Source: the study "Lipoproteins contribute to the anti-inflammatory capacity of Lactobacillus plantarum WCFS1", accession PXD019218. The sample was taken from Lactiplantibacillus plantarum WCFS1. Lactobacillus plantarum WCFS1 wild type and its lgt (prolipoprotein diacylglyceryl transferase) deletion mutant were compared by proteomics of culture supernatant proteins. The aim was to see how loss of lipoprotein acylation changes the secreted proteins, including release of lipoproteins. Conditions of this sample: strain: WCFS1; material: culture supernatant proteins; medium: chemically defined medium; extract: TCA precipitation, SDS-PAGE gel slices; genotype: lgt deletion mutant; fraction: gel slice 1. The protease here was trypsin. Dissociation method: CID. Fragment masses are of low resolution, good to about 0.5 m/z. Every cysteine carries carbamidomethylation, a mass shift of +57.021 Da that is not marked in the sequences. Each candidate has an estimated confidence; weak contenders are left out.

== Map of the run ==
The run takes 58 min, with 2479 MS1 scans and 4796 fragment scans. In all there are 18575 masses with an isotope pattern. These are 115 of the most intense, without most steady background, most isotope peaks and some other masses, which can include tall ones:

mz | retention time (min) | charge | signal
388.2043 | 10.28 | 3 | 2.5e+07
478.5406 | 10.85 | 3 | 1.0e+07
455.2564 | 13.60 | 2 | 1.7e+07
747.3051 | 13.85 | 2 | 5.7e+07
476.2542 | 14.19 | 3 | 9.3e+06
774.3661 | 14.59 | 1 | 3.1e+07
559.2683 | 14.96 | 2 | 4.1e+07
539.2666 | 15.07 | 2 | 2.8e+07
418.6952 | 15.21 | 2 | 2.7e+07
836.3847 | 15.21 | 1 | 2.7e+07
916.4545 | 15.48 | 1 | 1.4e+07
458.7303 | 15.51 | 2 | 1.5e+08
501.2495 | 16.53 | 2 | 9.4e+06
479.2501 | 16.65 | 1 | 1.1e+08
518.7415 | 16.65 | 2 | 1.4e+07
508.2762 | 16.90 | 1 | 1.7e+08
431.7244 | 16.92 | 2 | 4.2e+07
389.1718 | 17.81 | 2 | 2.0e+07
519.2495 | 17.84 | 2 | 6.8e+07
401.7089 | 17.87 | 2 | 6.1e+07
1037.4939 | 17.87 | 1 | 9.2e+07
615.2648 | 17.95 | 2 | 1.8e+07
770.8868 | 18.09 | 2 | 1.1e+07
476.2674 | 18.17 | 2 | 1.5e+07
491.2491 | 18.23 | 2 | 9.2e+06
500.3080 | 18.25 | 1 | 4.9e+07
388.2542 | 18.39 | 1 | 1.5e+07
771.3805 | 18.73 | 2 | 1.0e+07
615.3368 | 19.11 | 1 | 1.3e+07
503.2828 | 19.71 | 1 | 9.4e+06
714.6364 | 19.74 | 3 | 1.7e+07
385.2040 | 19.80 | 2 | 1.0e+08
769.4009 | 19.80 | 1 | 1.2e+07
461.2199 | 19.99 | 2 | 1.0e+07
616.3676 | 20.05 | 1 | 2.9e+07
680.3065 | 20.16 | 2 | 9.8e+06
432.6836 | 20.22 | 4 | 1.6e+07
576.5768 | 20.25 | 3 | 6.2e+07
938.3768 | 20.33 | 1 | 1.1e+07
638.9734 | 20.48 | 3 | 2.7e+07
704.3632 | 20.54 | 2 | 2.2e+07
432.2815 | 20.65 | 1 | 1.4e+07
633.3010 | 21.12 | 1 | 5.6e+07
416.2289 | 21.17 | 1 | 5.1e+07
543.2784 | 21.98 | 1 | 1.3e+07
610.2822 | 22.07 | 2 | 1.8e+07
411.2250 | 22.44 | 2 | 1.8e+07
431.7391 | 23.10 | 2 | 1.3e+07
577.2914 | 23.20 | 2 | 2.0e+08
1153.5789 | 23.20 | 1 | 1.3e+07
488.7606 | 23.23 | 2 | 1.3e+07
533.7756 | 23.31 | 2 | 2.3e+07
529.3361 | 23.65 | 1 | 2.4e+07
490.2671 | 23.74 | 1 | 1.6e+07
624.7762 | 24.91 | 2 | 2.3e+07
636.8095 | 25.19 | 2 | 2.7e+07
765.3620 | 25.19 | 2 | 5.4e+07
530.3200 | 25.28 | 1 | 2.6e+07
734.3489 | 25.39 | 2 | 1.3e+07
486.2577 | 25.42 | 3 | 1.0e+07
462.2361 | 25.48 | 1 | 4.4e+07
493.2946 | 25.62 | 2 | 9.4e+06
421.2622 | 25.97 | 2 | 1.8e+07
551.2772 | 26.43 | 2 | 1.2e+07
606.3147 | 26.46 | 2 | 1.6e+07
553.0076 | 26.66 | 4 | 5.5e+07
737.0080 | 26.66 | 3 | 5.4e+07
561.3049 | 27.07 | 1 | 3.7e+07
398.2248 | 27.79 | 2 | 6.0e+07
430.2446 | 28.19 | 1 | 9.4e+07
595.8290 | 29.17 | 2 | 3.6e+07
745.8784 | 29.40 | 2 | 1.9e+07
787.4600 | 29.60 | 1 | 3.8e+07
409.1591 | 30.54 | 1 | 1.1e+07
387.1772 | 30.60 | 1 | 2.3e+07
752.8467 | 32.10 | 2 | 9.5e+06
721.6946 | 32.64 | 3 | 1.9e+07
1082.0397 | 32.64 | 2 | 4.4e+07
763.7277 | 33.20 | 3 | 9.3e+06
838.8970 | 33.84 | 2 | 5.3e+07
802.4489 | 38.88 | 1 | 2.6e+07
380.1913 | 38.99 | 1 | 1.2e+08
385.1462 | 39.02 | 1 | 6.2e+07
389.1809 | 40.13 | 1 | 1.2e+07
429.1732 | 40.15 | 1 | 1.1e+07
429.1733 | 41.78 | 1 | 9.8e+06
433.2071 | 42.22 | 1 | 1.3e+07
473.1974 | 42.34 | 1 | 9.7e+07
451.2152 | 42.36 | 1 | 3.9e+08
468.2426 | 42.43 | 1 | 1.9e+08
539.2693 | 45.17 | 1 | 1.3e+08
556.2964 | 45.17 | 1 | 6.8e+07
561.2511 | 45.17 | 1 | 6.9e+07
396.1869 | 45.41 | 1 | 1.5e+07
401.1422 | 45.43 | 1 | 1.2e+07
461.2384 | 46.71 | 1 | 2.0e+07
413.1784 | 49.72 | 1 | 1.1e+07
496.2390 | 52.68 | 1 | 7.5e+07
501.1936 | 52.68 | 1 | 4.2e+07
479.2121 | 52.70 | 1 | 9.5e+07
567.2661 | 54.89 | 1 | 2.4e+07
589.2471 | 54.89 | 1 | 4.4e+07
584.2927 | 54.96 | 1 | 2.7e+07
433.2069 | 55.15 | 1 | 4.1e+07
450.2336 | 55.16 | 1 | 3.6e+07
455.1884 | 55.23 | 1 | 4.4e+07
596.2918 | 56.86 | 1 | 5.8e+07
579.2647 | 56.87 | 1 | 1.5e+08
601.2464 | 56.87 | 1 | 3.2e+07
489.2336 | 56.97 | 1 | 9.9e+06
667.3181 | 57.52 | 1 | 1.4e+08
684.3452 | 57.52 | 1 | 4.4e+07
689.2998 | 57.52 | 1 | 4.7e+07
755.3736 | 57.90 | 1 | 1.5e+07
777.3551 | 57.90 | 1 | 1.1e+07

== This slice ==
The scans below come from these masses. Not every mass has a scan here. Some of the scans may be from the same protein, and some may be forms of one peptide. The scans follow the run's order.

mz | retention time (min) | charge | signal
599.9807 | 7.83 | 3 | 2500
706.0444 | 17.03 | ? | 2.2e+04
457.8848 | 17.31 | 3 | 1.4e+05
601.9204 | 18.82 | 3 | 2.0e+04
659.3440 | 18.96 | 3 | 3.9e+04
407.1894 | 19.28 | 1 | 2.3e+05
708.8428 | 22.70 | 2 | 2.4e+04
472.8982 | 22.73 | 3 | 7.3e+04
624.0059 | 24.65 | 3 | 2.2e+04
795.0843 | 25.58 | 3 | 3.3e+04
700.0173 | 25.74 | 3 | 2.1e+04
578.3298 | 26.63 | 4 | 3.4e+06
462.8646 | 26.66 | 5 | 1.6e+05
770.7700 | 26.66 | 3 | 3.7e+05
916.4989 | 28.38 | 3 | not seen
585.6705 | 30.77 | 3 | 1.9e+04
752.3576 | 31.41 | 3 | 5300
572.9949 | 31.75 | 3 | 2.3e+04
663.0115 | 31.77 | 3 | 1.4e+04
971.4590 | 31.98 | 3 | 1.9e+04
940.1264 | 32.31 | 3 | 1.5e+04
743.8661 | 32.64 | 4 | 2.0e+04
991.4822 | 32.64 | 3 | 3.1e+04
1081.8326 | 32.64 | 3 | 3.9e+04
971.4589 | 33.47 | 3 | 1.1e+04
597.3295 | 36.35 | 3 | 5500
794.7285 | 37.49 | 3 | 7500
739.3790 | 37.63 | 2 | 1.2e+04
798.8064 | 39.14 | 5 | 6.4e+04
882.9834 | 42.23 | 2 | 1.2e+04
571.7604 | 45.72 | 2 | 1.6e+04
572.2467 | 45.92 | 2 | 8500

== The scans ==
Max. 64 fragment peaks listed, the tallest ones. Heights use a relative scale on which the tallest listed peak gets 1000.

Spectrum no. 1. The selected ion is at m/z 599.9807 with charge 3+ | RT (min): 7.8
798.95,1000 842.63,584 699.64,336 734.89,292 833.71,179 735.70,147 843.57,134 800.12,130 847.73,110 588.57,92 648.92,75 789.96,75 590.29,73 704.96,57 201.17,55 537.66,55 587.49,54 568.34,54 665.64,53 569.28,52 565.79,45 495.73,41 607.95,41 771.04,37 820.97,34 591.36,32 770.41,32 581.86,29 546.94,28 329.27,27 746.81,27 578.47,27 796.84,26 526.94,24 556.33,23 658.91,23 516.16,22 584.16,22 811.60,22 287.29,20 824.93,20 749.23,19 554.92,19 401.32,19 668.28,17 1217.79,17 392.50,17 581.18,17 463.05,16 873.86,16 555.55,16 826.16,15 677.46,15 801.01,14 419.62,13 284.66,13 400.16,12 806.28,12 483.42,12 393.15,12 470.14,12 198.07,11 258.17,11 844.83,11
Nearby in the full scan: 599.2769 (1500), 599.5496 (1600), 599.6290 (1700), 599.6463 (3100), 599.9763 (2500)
Top candidate: ISGAATSTTTTKPATSSSK via the M+1 peak
Estimated confidence: high
Ion assignments:
201.17: b2
329.27: b4
588.57: b7
648.92: y13(2+)
699.64: y14(2+)
734.89: y15(2+)
770.41: y16(2+)
789.96: y17-H2O(2+)
798.95: y17(2+)
833.71: y18-H2O(2+)
842.63: y18(2+)

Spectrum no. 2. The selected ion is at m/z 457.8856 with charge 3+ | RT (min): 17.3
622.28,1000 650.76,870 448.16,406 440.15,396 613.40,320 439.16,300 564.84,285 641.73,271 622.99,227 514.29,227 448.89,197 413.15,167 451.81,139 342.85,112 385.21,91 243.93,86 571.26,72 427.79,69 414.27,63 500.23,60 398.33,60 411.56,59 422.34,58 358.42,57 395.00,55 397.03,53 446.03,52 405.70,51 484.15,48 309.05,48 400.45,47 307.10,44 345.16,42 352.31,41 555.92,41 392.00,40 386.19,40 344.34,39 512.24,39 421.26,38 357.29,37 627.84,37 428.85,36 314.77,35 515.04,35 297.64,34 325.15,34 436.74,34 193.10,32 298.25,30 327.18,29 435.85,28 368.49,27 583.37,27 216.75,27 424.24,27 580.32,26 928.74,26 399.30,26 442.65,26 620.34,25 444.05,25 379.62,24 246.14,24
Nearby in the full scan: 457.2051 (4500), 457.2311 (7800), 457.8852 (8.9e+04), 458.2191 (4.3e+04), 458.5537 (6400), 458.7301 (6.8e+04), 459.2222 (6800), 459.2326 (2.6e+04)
Top candidate: AGDTVS[Formyl]EIADTHK
Estimated confidence: medium
Ion assignments:
243.93: b3
342.85: y6(2+)
345.16: b4
385.21: y3
444.05: b5
451.81: precursor-H2O(3+)
500.23: y4
514.29: y9(2+)
564.84: y10(2+)
571.26: y5
613.40: b12(2+)
622.28: y11(2+)
641.73: y12-H2O(2+)
650.76: y12(2+)

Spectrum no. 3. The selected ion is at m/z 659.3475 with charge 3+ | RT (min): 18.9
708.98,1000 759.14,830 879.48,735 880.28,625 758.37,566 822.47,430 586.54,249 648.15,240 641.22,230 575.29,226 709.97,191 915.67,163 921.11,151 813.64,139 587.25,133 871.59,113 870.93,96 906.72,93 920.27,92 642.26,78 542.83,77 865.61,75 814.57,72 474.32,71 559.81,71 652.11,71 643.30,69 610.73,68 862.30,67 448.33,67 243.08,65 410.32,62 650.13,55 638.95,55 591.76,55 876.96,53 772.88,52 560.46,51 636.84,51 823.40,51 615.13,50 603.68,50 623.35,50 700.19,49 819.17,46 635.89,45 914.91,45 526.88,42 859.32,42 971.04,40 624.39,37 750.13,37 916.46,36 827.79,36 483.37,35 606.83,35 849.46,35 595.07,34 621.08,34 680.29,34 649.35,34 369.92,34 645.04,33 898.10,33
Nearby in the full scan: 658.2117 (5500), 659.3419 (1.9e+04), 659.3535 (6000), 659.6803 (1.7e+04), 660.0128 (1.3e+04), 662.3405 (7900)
Top candidate: FANQVNNQIQKQDLTSK
Estimated confidence: high
Ion assignments:
448.33: y4
474.32: y8(2+)
595.07: y10(2+)
708.98: y12(2+)
758.37: y13(2+)
813.64: y14-H2O(2+)
822.47: y14(2+)
870.93: y15-NH3(2+) or y15-H2O(2+)
879.48: y15(2+)
915.67: b16(2+)

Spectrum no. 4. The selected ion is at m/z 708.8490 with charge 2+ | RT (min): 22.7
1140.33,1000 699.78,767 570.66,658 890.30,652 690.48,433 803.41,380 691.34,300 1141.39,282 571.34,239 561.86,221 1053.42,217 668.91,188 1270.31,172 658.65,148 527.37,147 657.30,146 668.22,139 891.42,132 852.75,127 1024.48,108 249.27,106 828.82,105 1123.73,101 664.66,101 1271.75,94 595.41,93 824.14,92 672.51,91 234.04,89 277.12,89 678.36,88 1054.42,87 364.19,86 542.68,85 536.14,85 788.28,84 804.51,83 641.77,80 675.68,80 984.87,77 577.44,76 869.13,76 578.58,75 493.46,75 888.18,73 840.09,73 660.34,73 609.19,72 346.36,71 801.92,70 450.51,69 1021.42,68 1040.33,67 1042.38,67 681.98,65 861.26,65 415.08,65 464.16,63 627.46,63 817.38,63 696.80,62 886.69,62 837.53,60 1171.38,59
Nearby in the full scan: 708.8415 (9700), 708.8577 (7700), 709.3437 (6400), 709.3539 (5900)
Top candidate: YLSYSGSEHFVK
Estimated confidence: high
Ion assignments:
249.27: a2
277.12: b2
364.19: b3
527.37: b4 or y9(2+)
561.86: y10-H2O(2+)
570.66: y10(2+)
627.46: y11(2+)
699.78: precursor-H2O(2+)
803.41: y7
804.51: y7 13C
869.13: b8-H2O
890.30: y8
891.42: y8 13C
1024.48: b9
1053.42: y9
1054.42: y9 13C
1140.33: y10
1141.39: y10 13C
1171.38: b10
1270.31: b11

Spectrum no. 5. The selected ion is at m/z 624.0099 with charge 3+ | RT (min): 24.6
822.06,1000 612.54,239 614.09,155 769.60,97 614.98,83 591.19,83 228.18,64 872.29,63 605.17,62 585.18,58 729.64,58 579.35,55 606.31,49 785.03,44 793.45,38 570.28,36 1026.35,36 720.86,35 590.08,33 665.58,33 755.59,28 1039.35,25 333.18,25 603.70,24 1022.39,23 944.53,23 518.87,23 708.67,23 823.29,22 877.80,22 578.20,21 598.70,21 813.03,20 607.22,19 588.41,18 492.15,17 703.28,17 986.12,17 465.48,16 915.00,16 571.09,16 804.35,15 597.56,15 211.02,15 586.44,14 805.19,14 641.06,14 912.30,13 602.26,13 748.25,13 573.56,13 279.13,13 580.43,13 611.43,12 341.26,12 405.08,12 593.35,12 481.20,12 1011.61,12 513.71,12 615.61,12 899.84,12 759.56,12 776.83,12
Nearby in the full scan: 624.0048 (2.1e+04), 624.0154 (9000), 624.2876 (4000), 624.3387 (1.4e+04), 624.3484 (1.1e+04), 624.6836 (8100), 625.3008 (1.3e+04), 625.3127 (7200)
Top candidate: VQGQQANTVIKIAADAKD
Estimated confidence: high
Ion assignments:
228.18: b2
333.18: y3
591.19: y17(3+)
612.54: b6
665.58: y13(2+)
729.64: y14(2+)
769.60: b15(2+)
793.45: y15(2+)
822.06: y16(2+)
944.53: y9

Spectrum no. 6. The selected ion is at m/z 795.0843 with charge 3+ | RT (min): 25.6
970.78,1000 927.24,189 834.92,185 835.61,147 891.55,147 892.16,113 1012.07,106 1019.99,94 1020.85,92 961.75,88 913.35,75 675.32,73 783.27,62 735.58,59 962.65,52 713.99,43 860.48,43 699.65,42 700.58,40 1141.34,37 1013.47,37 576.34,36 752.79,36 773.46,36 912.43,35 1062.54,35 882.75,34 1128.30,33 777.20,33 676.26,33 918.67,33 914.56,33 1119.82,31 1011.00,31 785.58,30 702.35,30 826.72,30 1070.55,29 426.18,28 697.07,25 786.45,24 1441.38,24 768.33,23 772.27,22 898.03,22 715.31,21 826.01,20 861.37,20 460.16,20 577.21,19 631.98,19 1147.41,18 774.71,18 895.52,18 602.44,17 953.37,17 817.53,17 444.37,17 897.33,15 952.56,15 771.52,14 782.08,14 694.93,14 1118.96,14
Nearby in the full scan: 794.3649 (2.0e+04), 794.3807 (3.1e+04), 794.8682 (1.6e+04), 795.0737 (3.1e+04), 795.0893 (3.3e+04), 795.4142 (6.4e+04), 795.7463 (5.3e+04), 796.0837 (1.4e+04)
Top candidate: AGDTVSAIAQAHNTSVSAIEKANK
Estimated confidence: high
Ion assignments:
426.18: b5-H2O
702.35: y6
715.31: b8
735.58: y14(2+)
768.33: b9-H2O
773.46: y7
834.92: y16(2+)
860.48: y8
861.37: y8 13C
891.55: y17(2+)
898.03: b19(2+)
927.24: y18(2+)
961.75: y19-H2O(2+)
970.78: y19(2+)
1019.99: y20(2+)
1070.55: y21(2+)
1128.30: y22(2+)

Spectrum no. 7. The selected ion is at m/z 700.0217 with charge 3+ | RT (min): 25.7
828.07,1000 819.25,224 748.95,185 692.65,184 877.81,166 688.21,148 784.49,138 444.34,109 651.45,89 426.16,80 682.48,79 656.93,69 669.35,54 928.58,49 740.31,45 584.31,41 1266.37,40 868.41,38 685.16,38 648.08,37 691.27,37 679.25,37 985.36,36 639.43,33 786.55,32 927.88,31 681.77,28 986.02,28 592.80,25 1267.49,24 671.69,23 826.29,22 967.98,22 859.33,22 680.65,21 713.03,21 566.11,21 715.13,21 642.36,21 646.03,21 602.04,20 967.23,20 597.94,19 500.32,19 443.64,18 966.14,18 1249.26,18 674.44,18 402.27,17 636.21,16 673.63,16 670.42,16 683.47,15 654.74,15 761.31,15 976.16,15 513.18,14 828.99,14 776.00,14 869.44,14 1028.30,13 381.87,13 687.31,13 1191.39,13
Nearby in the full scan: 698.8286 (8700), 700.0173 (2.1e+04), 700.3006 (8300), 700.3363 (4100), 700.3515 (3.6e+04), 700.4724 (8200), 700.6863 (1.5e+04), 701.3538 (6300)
Relative to scan 6, this peptide measures about 285.19 Da lighter. Shifted by that mass, divided by the ion's charge: that scan's y14(2+) to 592.80 (y11(2+) here), y16(2+) to 692.65 (y13(2+) here), y17(2+) to 748.95 (y14(2+) here), y18(2+) to 784.49 (y15(2+) here), y19(2+) to 828.07 (y16(2+) here).
Top candidate: AGDTVSAIAQAHNTSVS[Formyl]AIEK
Estimated confidence: medium
Lower-ranked matches: AGDTVSAIAQAHNTS[Formyl]VSAIEK (very low)
Too few site-determining ions to place the modification firmly.
Ion assignments, taking the likeliest candidate:
444.34: b5
592.80: y11(2+)
656.93: y12(2+)
669.35: b14(2+)
692.65: y13(2+)
713.03: b15(2+)
748.95: y14(2+)
784.49: y15(2+)
786.55: b9
819.25: y16-H2O(2+)
828.07: y16(2+)
877.81: y17(2+)

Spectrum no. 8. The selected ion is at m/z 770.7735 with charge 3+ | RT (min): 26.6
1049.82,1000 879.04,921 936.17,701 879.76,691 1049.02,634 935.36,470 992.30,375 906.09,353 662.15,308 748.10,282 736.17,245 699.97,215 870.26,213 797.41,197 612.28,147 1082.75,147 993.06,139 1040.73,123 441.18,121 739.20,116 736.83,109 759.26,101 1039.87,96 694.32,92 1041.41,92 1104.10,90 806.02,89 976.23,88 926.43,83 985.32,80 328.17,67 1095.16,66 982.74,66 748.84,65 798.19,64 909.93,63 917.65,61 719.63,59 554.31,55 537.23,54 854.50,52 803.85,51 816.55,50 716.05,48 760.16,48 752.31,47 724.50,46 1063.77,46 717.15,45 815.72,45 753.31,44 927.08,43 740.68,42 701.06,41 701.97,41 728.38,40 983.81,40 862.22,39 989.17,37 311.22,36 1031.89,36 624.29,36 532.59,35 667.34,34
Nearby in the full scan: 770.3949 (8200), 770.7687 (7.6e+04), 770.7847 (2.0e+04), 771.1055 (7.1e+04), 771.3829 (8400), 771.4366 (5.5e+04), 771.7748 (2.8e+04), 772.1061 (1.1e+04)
Top candidate: NVNLIYVGDKLQVNKHQTVK
Estimated confidence: high
Ion assignments:
311.22: b3-NH3
328.17: b3
441.18: b4
554.31: b5
612.28: y5
662.15: y11(2+)
699.97: y18(3+)
719.63: y12(2+)
748.10: y13(2+)
797.41: y14(2+)
816.55: b7
854.50: y7
879.04: y15(2+)
935.36: y16(2+)
982.74: b17(2+)
992.30: y17(2+)
1049.02: y18(2+)
1082.75: b19(2+)

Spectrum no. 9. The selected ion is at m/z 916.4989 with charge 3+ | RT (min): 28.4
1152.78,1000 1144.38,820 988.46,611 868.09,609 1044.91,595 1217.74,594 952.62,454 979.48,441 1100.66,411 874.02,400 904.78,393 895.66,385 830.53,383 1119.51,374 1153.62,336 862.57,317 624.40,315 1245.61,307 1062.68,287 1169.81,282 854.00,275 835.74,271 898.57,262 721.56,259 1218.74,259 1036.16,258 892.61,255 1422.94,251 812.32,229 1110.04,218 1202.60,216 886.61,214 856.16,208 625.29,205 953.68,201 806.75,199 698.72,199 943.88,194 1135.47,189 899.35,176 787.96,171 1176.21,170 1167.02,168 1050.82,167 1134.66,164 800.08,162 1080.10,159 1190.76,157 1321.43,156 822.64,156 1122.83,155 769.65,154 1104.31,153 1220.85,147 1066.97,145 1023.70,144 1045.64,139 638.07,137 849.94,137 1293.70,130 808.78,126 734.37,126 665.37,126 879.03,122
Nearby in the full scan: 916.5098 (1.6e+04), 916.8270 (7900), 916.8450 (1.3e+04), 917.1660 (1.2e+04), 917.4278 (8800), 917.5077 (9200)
Top candidate: AGDTVSEIADTHKTTVAAVQKLNHLK
Estimated confidence: high
Ion assignments:
624.40: y5
835.74: y23(3+) or y15-H2O(2+)
862.57: y7-H2O
874.02: y24(3+)
952.62: y17(2+)
979.48: y8
988.46: y18(2+)
1044.91: y19(2+)
1050.82: y9
1062.68: b21(2+)
1119.51: b22(2+)
1152.78: y21(2+)
1176.21: b23(2+)
1202.60: y22(2+) or y11-H2O
1220.85: y11
1422.94: y13

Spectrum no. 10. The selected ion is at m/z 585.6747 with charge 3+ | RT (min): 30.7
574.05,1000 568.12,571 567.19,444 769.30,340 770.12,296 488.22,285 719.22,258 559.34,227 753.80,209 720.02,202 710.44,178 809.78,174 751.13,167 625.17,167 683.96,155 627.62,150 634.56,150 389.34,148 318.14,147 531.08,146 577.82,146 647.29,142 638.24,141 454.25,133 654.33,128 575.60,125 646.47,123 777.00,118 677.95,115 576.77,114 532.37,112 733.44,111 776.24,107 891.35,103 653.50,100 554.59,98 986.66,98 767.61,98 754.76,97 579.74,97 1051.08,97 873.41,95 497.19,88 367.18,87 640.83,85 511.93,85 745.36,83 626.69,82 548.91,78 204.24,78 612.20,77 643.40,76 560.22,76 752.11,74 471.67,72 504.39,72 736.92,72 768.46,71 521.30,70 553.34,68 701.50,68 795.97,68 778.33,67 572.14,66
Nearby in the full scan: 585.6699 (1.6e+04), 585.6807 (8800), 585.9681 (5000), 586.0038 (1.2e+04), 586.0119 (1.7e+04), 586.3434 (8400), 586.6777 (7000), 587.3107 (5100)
Top candidate: AKPDLILIGTSSAVANGK
Estimated confidence: high
Ion assignments:
204.24: y2
318.14: y3
389.34: y4
488.22: y5
511.93: b10(2+)
559.34: y6 or y12(2+)
579.74: precursor-H2O(3+)
634.56: b13(2+)
638.24: b6
646.47: y7
683.96: b14(2+)
710.44: b15-H2O(2+)
733.44: y8 or b7-H2O
767.61: b16-H2O(2+)
769.30: y16-H2O(2+)
778.33: y16(2+)
795.97: b17-H2O(2+)
891.35: y10

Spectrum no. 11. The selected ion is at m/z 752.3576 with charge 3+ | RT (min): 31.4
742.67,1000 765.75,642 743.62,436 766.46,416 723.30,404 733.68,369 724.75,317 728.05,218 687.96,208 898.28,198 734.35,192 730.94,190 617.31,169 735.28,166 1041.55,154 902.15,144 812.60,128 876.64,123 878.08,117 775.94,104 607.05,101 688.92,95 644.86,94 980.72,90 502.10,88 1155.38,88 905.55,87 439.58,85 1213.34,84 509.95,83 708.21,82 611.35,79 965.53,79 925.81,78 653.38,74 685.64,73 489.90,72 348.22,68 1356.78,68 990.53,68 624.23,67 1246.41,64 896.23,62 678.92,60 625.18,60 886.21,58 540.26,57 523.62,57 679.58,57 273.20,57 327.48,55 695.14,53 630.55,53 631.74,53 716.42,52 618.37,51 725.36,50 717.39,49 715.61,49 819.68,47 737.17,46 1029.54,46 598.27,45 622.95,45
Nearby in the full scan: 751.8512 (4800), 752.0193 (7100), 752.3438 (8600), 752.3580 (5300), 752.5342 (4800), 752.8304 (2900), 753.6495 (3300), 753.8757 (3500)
Top candidate: M[Oxidation]KYGQVPGYGDYNFDIGGQK via the M+2 peak
Estimated confidence: high
Ion assignments:
439.58: y8(2+) or b8(2+)
502.10: y5
540.26: b10-H2O(2+)
607.05: b11(2+) or y11(2+)
617.31: y6
618.37: y6 13C
624.23: b5
708.21: y13-H2O(2+)
723.30: b6
765.75: y14(2+)
876.64: b15(2+)
1041.55: y9
1213.34: y11

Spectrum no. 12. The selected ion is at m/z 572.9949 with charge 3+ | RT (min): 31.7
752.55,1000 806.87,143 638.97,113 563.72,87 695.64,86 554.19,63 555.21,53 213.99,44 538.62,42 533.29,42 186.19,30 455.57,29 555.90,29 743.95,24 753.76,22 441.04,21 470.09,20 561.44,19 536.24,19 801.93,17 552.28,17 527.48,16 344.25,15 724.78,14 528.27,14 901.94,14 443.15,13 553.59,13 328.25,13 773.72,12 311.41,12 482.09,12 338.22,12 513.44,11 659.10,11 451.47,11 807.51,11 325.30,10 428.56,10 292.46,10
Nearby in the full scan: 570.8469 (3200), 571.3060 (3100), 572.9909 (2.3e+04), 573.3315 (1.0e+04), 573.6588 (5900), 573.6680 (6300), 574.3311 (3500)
Relative to scan 8, this peptide measures about 593.34 Da lighter. The peaks in common include that scan's b4 and b5. Shifted by that mass, divided by the ion's charge: scan 8's y16(2+) to 638.97 (y11(2+) here), y17(2+) to 695.64 (y12(2+) here), y18(2+) to 752.55 (y13(2+) here).
Top candidate: NVNLIYVGDKLQVNK
Estimated confidence: fairly high
Ion assignments:
186.19: a2
213.99: b2
441.04: b4
470.09: y4-H2O
554.19: b5
638.97: y11(2+)
695.64: y12(2+)
752.55: y13(2+)

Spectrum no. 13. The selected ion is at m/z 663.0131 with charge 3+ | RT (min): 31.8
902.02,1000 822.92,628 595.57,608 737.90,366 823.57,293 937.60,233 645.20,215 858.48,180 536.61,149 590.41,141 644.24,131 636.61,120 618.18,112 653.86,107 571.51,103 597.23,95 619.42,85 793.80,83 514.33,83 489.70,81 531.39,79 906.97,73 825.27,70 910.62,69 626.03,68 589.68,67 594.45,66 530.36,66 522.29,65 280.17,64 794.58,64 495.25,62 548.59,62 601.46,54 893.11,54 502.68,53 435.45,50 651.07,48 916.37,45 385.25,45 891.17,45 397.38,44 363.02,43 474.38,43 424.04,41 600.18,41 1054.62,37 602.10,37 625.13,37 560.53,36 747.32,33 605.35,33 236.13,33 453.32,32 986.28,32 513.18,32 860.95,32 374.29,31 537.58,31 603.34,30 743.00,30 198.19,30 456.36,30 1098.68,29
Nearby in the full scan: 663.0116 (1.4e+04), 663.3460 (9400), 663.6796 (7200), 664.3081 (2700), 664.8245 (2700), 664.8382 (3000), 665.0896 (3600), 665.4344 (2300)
Top candidate: IASAGIANFAPLDEQN[Deamidated]AKR
Estimated confidence: medium
Lower-ranked matches: IASAGIANFAPLDEQ[Deamidated]NAKR (very low)
Too few site-determining ions to place the modification firmly.
Ion assignments, taking the likeliest candidate:
374.29: y3
495.25: b6-H2O
513.18: b6
536.61: y9(2+)
636.61: y11-H2O(2+)
645.20: y11(2+)
737.90: y13(2+)
822.92: y15(2+)
858.48: y16(2+)
902.02: y17(2+)
906.97: b18(2+)
916.37: b10
937.60: y18(2+)

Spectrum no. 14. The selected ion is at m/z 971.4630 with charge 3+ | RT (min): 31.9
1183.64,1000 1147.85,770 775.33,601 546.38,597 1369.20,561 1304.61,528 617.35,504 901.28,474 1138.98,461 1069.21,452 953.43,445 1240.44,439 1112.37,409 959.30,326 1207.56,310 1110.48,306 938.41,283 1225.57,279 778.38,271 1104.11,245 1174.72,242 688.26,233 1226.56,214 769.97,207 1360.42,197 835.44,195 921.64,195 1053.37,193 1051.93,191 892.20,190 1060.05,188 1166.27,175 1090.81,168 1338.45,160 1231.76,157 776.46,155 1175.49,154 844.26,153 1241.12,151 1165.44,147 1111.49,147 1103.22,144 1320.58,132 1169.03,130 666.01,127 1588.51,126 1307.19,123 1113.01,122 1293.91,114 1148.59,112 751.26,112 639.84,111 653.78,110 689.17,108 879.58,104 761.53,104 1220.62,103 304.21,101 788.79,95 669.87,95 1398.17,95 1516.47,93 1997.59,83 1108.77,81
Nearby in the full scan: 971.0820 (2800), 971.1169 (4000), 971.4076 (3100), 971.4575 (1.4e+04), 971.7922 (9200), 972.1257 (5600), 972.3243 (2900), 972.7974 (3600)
Top candidate: NGQYIGKYQ[Deamidated]LSASYLN[Deamidated]GDYSAANQER
Estimated confidence: medium
Lower-ranked matches: N[Deamidated]GQYIGKYQLSASYLN[Deamidated]GDYSAANQER (very low); NGQYIGKYQ[Deamidated]LSASYLNGDYSAANQER via the M+1 peak (very low)
Ion assignments, taking the likeliest candidate:
304.21: y2
546.38: y4
617.35: y5
669.87: y12(2+)
688.26: y6
689.17: y6 13C
751.26: y13(2+)
761.53: b7
775.33: y7
776.46: y7 13C
835.44: b15-H2O(2+)
844.26: b15(2+)
921.64: b17-H2O(2+) or y17-H2O(2+)
938.41: y8
1053.37: y9 or b9
1069.21: b19(2+)
1104.11: b20-H2O(2+)
1110.48: y10
1111.49: y10 13C
1113.01: b20(2+)
1148.59: b21(2+) or b10-H2O
1169.03: y21(2+)
1225.57: y11 or y22(2+)
1241.12: b23(2+)
1307.19: y23(2+)
1320.58: y12-H2O
1338.45: y12
1588.51: y14

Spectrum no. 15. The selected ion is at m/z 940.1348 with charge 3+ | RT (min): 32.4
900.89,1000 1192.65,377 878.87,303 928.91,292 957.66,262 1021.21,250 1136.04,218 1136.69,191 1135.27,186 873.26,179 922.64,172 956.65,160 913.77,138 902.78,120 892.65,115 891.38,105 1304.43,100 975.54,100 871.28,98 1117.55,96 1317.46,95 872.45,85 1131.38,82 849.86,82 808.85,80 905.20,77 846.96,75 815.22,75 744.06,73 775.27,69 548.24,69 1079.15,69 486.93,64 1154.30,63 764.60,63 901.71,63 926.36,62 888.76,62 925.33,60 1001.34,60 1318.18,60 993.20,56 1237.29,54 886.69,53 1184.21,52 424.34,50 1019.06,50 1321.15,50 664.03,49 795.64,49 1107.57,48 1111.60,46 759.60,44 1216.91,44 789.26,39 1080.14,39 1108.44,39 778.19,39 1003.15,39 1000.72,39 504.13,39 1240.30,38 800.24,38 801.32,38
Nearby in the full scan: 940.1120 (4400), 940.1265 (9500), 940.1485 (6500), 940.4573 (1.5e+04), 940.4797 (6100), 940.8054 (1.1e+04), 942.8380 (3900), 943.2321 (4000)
Top candidate: IASYNDNGAIPSEFVTHQVNISANEK
Estimated confidence: high
Ion assignments:
548.24: y5
744.06: y13(2+)
775.27: y7
778.19: b7
849.86: y23(3+)
878.87: y24(3+)
900.89: y16(2+)
902.78: y25(3+)
1021.21: y19(2+)
1136.04: b21(2+) or y21(2+)
1192.65: y22(2+)
1317.46: y24(2+)

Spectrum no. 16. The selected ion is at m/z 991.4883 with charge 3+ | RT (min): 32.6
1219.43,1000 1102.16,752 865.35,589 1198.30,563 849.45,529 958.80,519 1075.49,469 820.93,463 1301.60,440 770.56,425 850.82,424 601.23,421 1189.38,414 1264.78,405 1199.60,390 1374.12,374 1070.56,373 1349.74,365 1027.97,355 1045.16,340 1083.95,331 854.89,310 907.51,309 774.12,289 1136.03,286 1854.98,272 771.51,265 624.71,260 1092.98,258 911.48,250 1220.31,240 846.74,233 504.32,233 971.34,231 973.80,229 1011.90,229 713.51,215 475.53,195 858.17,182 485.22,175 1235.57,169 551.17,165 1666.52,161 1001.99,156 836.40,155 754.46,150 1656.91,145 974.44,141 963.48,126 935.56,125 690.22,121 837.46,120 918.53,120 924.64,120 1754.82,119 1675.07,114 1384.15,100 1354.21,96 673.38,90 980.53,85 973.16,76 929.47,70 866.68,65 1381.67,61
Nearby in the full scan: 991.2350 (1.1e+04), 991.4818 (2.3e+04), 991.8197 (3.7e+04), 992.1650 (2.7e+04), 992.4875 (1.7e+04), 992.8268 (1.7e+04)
Top candidate: VDLSKFDISTM[Oxidation]TGQTITM[Oxidation]SNPNIGNQK
Estimated confidence: fairly high
Ion assignments:
673.38: y6
690.22: b6
770.56: y7 or b14(2+)
820.93: b15(2+)
866.68: y8-H2O
918.53: b8
958.80: y26(3+)
971.34: y9
1027.97: y19(2+)
1045.16: b19(2+)
1092.98: b20-H2O(2+)
1102.16: b20(2+)
1219.43: y11
1220.31: y11 13C
1235.57: b11-H2O
1349.74: b25(2+)
1854.98: b17

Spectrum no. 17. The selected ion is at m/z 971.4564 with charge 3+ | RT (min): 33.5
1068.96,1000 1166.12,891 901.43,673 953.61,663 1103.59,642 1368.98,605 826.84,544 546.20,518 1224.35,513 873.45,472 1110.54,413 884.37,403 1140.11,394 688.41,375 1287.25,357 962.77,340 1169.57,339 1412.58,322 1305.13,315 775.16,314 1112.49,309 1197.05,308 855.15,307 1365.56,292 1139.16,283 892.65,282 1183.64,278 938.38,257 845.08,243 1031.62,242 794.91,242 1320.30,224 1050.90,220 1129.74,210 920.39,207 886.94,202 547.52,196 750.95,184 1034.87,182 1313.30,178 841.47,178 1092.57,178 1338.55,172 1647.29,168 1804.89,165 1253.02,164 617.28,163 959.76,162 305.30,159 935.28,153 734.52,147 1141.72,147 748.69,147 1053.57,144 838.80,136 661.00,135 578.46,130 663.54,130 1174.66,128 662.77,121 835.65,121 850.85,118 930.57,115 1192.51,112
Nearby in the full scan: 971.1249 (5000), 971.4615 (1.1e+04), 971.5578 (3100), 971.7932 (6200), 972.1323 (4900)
Top candidate: N[Deamidated]GQYIGKYQLSASYLNGDYSAANQER via the M+1 peak
Estimated confidence: medium
Lower-ranked matches: NGQYIGKYQLSASYLN[Deamidated]GDYSAANQER via the M+1 peak (very low)
Ion assignments, taking the likeliest candidate:
546.20: y4
617.28: y5
662.77: b12(2+)
688.41: y6
750.95: y13(2+)
775.16: y7
873.45: y16(2+)
901.43: b16(2+)
920.39: y8-H2O
938.38: y8
1053.57: b9 or y9
1068.96: b19(2+)
1103.59: b20-H2O(2+)
1110.54: y10
1112.49: b20(2+)
1139.16: b21-H2O(2+) or y20(2+)
1174.66: b22-H2O(2+)
1183.64: b22(2+)
1224.35: y11
1368.98: b25(2+)

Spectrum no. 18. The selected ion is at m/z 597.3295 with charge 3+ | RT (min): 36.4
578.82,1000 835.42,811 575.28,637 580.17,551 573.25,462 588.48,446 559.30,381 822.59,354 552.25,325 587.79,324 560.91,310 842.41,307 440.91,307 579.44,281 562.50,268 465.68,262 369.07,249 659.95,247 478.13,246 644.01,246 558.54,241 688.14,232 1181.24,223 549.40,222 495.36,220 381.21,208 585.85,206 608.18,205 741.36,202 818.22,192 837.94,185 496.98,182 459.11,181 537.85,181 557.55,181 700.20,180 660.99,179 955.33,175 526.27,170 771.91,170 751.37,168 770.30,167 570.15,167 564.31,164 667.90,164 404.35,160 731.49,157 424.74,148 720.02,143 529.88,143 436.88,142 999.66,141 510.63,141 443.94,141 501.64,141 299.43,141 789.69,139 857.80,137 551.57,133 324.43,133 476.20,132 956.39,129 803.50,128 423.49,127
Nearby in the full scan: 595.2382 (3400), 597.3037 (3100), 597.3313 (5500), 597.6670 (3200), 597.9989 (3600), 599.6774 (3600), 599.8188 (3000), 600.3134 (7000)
Top candidate: LAKLDADDIFLVNSQK
Estimated confidence: fairly high
Ion assignments:
476.20: y4
478.13: b9(2+)
552.25: b10(2+)
575.28: y5
608.18: b11(2+)
803.50: y14(2+)
822.59: b15(2+)
835.42: y7
842.41: b8
955.33: b9
956.39: b9 13C

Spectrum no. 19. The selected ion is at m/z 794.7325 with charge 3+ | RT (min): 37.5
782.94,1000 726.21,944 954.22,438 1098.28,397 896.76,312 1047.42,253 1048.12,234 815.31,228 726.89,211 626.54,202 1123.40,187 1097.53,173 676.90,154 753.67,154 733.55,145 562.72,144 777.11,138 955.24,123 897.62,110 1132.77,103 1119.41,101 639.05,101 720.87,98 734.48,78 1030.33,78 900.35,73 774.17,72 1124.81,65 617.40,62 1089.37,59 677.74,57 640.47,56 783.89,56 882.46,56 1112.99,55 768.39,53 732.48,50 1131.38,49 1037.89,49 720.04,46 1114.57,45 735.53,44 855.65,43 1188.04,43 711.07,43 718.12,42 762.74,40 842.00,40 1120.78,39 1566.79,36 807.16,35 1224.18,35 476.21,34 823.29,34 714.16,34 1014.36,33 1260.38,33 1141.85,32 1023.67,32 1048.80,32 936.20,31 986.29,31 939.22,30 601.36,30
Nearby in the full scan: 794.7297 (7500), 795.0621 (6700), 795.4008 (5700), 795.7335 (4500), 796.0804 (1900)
Top candidate: TSTWDYYITKPSWNPNAPLK
Estimated confidence: high
Ion assignments:
476.21: b4
562.72: y10(2+)
626.54: y11(2+)
639.05: y6
676.90: y12(2+)
726.21: a6 or y18-H2O(3+)
733.55: y13(2+)
815.31: b13(2+) or y14(2+)
896.76: y15(2+)
954.22: y16(2+)
1030.33: b8
1047.42: y17(2+)
1097.53: y18(2+)
1123.40: y10
1131.38: b9

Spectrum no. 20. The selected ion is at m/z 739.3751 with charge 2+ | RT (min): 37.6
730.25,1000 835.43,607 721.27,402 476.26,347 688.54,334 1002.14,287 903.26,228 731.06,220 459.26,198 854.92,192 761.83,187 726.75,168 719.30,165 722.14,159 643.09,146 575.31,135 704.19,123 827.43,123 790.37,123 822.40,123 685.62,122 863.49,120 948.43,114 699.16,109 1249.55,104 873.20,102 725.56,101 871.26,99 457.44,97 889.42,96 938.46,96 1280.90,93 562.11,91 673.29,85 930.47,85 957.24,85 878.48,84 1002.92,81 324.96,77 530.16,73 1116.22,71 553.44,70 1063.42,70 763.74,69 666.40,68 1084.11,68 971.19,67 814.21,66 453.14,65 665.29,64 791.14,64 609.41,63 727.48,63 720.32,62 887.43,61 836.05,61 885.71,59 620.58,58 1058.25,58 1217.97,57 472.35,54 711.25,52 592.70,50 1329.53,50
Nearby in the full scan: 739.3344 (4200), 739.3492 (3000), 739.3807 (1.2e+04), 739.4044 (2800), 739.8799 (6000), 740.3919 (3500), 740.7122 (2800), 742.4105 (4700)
Compared with scan 18, this peptide measures about 312.23 Da lighter. Shared peaks include that scan's y4, y5 and y7. Shifted by that mass: that scan's b8 to 530.16 (b5 here), b9 to 643.09 (b6 here).
Top candidate: LDADDIFLVNSQK
Estimated confidence: fairly high
Ion assignments:
476.26: y4
530.16: b5
575.31: y5
643.09: b6
688.54: y6
730.25: precursor-H2O(2+)
790.37: b7
835.43: y7
903.26: b8
930.47: y8-H2O
948.43: y8
1063.42: y9
1249.55: y11

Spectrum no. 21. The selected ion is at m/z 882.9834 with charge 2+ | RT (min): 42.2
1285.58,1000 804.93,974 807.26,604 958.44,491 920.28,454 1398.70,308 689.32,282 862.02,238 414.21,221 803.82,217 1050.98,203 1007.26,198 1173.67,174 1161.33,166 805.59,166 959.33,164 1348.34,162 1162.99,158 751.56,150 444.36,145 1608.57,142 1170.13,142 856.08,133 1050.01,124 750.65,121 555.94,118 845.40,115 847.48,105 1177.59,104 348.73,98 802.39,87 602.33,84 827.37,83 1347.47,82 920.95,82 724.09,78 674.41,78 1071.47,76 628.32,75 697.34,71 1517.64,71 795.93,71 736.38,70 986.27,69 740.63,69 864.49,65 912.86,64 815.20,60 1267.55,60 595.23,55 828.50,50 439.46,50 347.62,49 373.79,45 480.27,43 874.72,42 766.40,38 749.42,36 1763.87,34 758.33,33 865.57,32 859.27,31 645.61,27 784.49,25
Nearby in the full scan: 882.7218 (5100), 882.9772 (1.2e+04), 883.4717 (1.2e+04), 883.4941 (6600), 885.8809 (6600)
Top candidate: GVPLIDYSLPYEAVTK
Estimated confidence: high
Ion assignments:
480.27: b5
595.23: b6
758.33: b7
795.93: y14-H2O(2+)
804.93: y14(2+)
807.26: y7
827.37: b8-H2O
828.50: b8-H2O 13C
845.40: b8
920.28: y8
958.44: b9
959.33: b9 13C
1007.26: y9
1267.55: y11-H2O
1285.58: y11
1347.47: b12
1398.70: y12
1517.64: b14
1608.57: y14

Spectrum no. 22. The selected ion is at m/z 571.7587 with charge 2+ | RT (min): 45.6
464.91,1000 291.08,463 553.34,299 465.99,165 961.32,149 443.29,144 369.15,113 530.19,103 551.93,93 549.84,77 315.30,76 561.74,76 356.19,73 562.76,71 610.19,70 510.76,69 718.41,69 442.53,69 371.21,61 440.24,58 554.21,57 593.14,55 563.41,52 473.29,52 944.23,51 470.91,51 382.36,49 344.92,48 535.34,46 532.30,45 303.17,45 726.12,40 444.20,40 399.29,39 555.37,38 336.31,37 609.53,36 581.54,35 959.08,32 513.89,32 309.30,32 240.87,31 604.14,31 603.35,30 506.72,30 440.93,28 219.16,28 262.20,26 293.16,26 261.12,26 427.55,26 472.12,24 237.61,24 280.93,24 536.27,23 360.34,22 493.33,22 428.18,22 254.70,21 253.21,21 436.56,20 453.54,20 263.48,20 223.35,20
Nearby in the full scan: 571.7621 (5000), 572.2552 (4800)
Top candidate: AFWQANGWY
Estimated confidence: medium
Ion assignments:
219.16: b2
593.14: y5-NH3
604.14: b5
610.19: y5
718.41: b6
961.32: b8

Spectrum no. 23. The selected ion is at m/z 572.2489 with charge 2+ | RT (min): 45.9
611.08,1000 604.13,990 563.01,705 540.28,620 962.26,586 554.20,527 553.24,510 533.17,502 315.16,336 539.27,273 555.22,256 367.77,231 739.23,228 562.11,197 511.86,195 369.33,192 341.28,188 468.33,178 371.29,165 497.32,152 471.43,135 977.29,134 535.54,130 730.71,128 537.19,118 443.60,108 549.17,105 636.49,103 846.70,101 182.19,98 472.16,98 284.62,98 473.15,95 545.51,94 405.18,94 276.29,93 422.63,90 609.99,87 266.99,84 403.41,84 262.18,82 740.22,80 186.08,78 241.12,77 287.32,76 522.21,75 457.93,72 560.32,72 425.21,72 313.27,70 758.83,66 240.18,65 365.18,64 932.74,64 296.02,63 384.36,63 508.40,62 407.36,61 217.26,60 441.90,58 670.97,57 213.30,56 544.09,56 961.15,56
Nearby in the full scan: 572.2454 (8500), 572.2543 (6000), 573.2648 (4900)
Top candidate: AFWQAN[Deamidated]GWY
Estimated confidence: high
Ion assignments:
182.19: y1
405.18: b3
425.21: y3
533.17: b4
540.28: y4
563.01: precursor-H2O(2+)
604.13: b5
611.08: y5
739.23: y6
740.22: y6 13C
962.26: b8

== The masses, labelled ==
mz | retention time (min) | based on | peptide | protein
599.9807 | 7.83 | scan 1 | ISGAATSTTTTKPATSSSK via the M+1 peak | Lysozyme/muramidase, glycoside hydrolase family 25 (F9USK7)
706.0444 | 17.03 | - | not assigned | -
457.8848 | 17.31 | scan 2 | AGDTVS[Formyl]EIADTHK (uncertain) | Extracellular transglycosylase, with LysM peptidoglycan binding domain (F9URU9), if the peptide is right
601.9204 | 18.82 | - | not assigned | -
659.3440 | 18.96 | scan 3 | FANQVNNQIQKQDLTSK | Extracellular protein (F9URS2)
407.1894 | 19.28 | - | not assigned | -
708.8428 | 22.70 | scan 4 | YLSYSGSEHFVK | Lysozyme/muramidase, glycoside hydrolase family 25 (F9USK7)
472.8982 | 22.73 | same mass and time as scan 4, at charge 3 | YLSYSGSEHFVK | Lysozyme/muramidase, glycoside hydrolase family 25 (F9USK7)
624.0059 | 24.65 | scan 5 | VQGQQANTVIKIAADAKD | Extracellular protein (F9URS2)
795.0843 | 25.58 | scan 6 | AGDTVSAIAQAHNTSVSAIEKANK | Putative cell wall hydrolase LytN (A0A1E3KPR1)
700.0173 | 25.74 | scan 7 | AGDTVSAIAQAHNTSVS[Formyl]AIEK (site uncertain) | Putative cell wall hydrolase LytN (A0A1E3KPR1)
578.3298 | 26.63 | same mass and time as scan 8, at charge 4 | NVNLIYVGDKLQVNKHQTVK | Extracellular transglycosylase, with LysM peptidoglycan binding domain (F9URU9)
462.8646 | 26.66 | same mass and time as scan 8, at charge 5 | NVNLIYVGDKLQVNKHQTVK | Extracellular transglycosylase, with LysM peptidoglycan binding domain (F9URU9)
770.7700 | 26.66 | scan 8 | NVNLIYVGDKLQVNKHQTVK | Extracellular transglycosylase, with LysM peptidoglycan binding domain (F9URU9)
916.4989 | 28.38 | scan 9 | AGDTVSEIADTHKTTVAAVQKLNHLK | Extracellular transglycosylase, with LysM peptidoglycan binding domain (F9URU9)
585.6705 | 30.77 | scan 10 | AKPDLILIGTSSAVANGK | fhuD
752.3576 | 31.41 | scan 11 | M[Oxidation]KYGQVPGYGDYNFDIGGQK via the M+2 peak | Extracellular protein, cell-wall anchored (F9UQ85)
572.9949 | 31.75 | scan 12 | NVNLIYVGDKLQVNK | Extracellular transglycosylase, with LysM peptidoglycan binding domain (F9URU9)
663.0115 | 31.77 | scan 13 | IASAGIANFAPLDEQN[Deamidated]AKR (site uncertain) | Adherence protein, chitin-binding domain (F9UP60)
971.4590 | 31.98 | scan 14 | NGQYIGKYQ[Deamidated]LSASYLN[Deamidated]GDYSAANQER (modification uncertain) | Putative cell wall hydrolase LytN (A0A1E3KPR1)
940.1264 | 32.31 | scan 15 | IASYNDNGAIPSEFVTHQVNISANEK | Adherence protein, chitin-binding domain (F9UP60)
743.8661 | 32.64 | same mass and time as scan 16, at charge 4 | VDLSKFDISTM[Oxidation]TGQTITM[Oxidation]SNPNIGNQK | Extracellular protein, cell-wall anchored (F9UQ85)
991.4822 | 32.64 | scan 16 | VDLSKFDISTM[Oxidation]TGQTITM[Oxidation]SNPNIGNQK | Extracellular protein, cell-wall anchored (F9UQ85)
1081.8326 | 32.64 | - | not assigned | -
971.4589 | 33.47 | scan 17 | N[Deamidated]GQYIGKYQLSASYLNGDYSAANQER via the M+1 peak (uncertain) | Putative cell wall hydrolase LytN (A0A1E3KPR1)
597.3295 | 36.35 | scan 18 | LAKLDADDIFLVNSQK | fhuD
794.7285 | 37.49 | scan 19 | TSTWDYYITKPSWNPNAPLK | Adherence protein, chitin-binding domain (F9UP60)
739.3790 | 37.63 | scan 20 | LDADDIFLVNSQK | fhuD
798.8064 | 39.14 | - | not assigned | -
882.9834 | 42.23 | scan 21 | GVPLIDYSLPYEAVTK | fhuD
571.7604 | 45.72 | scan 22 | AFWQANGWY (uncertain) | Extracellular transglycosylase, with LysM peptidoglycan binding domain (F9URU9), if the peptide is right
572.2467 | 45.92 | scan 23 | AFWQAN[Deamidated]GWY | Extracellular transglycosylase, with LysM peptidoglycan binding domain (F9URU9)

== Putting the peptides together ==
- Scans 1 and 4: 2 peptides of Lysozyme/muramidase, glycoside hydrolase family 25 (lp_3093, F9USK7). These scans cover residues 518-529 and 612-630 of its 860 residues.
- Scans 3 and 5: 2 peptides of Extracellular protein (lp_2809, F9URS2). These scans cover residues 156-172 and 204-221 of its 221 residues.
- Scans 6, 7, 14 and 17: 3 peptides of Putative cell wall hydrolase LytN (LPJSA22_03333, A0A1E3KPR1). These scans cover residues 33-56 and 187-212 of its 238 residues.
- Scans 8, 9, 12 and 23: 4 peptides of Extracellular transglycosylase, with LysM peptidoglycan binding domain (lp_2847, F9URU9). These scans cover residues 33-78 and 346-354 of its 354 residues. Scans 2 and 22 may belong here too.
- Scans 10, 18, 20 and 21: 4 peptides of Iron chelatin ABC transporter, substrate binding protein (fhuD, F9USL7). These scans cover residues 92-125 and 243-258 of its 309 residues.
- Scans 11 and 16: 2 peptides of Extracellular protein, cell-wall anchored (lp_2145, F9UQ85). These scans cover residues 290-309 and 363-389 of its 433 residues.
- Scans 13, 15 and 19: 3 peptides of Adherence protein, chitin-binding domain (lp_1697, F9UP60). These scans cover residues 82-100, 123-142 and 149-174 of its 201 residues.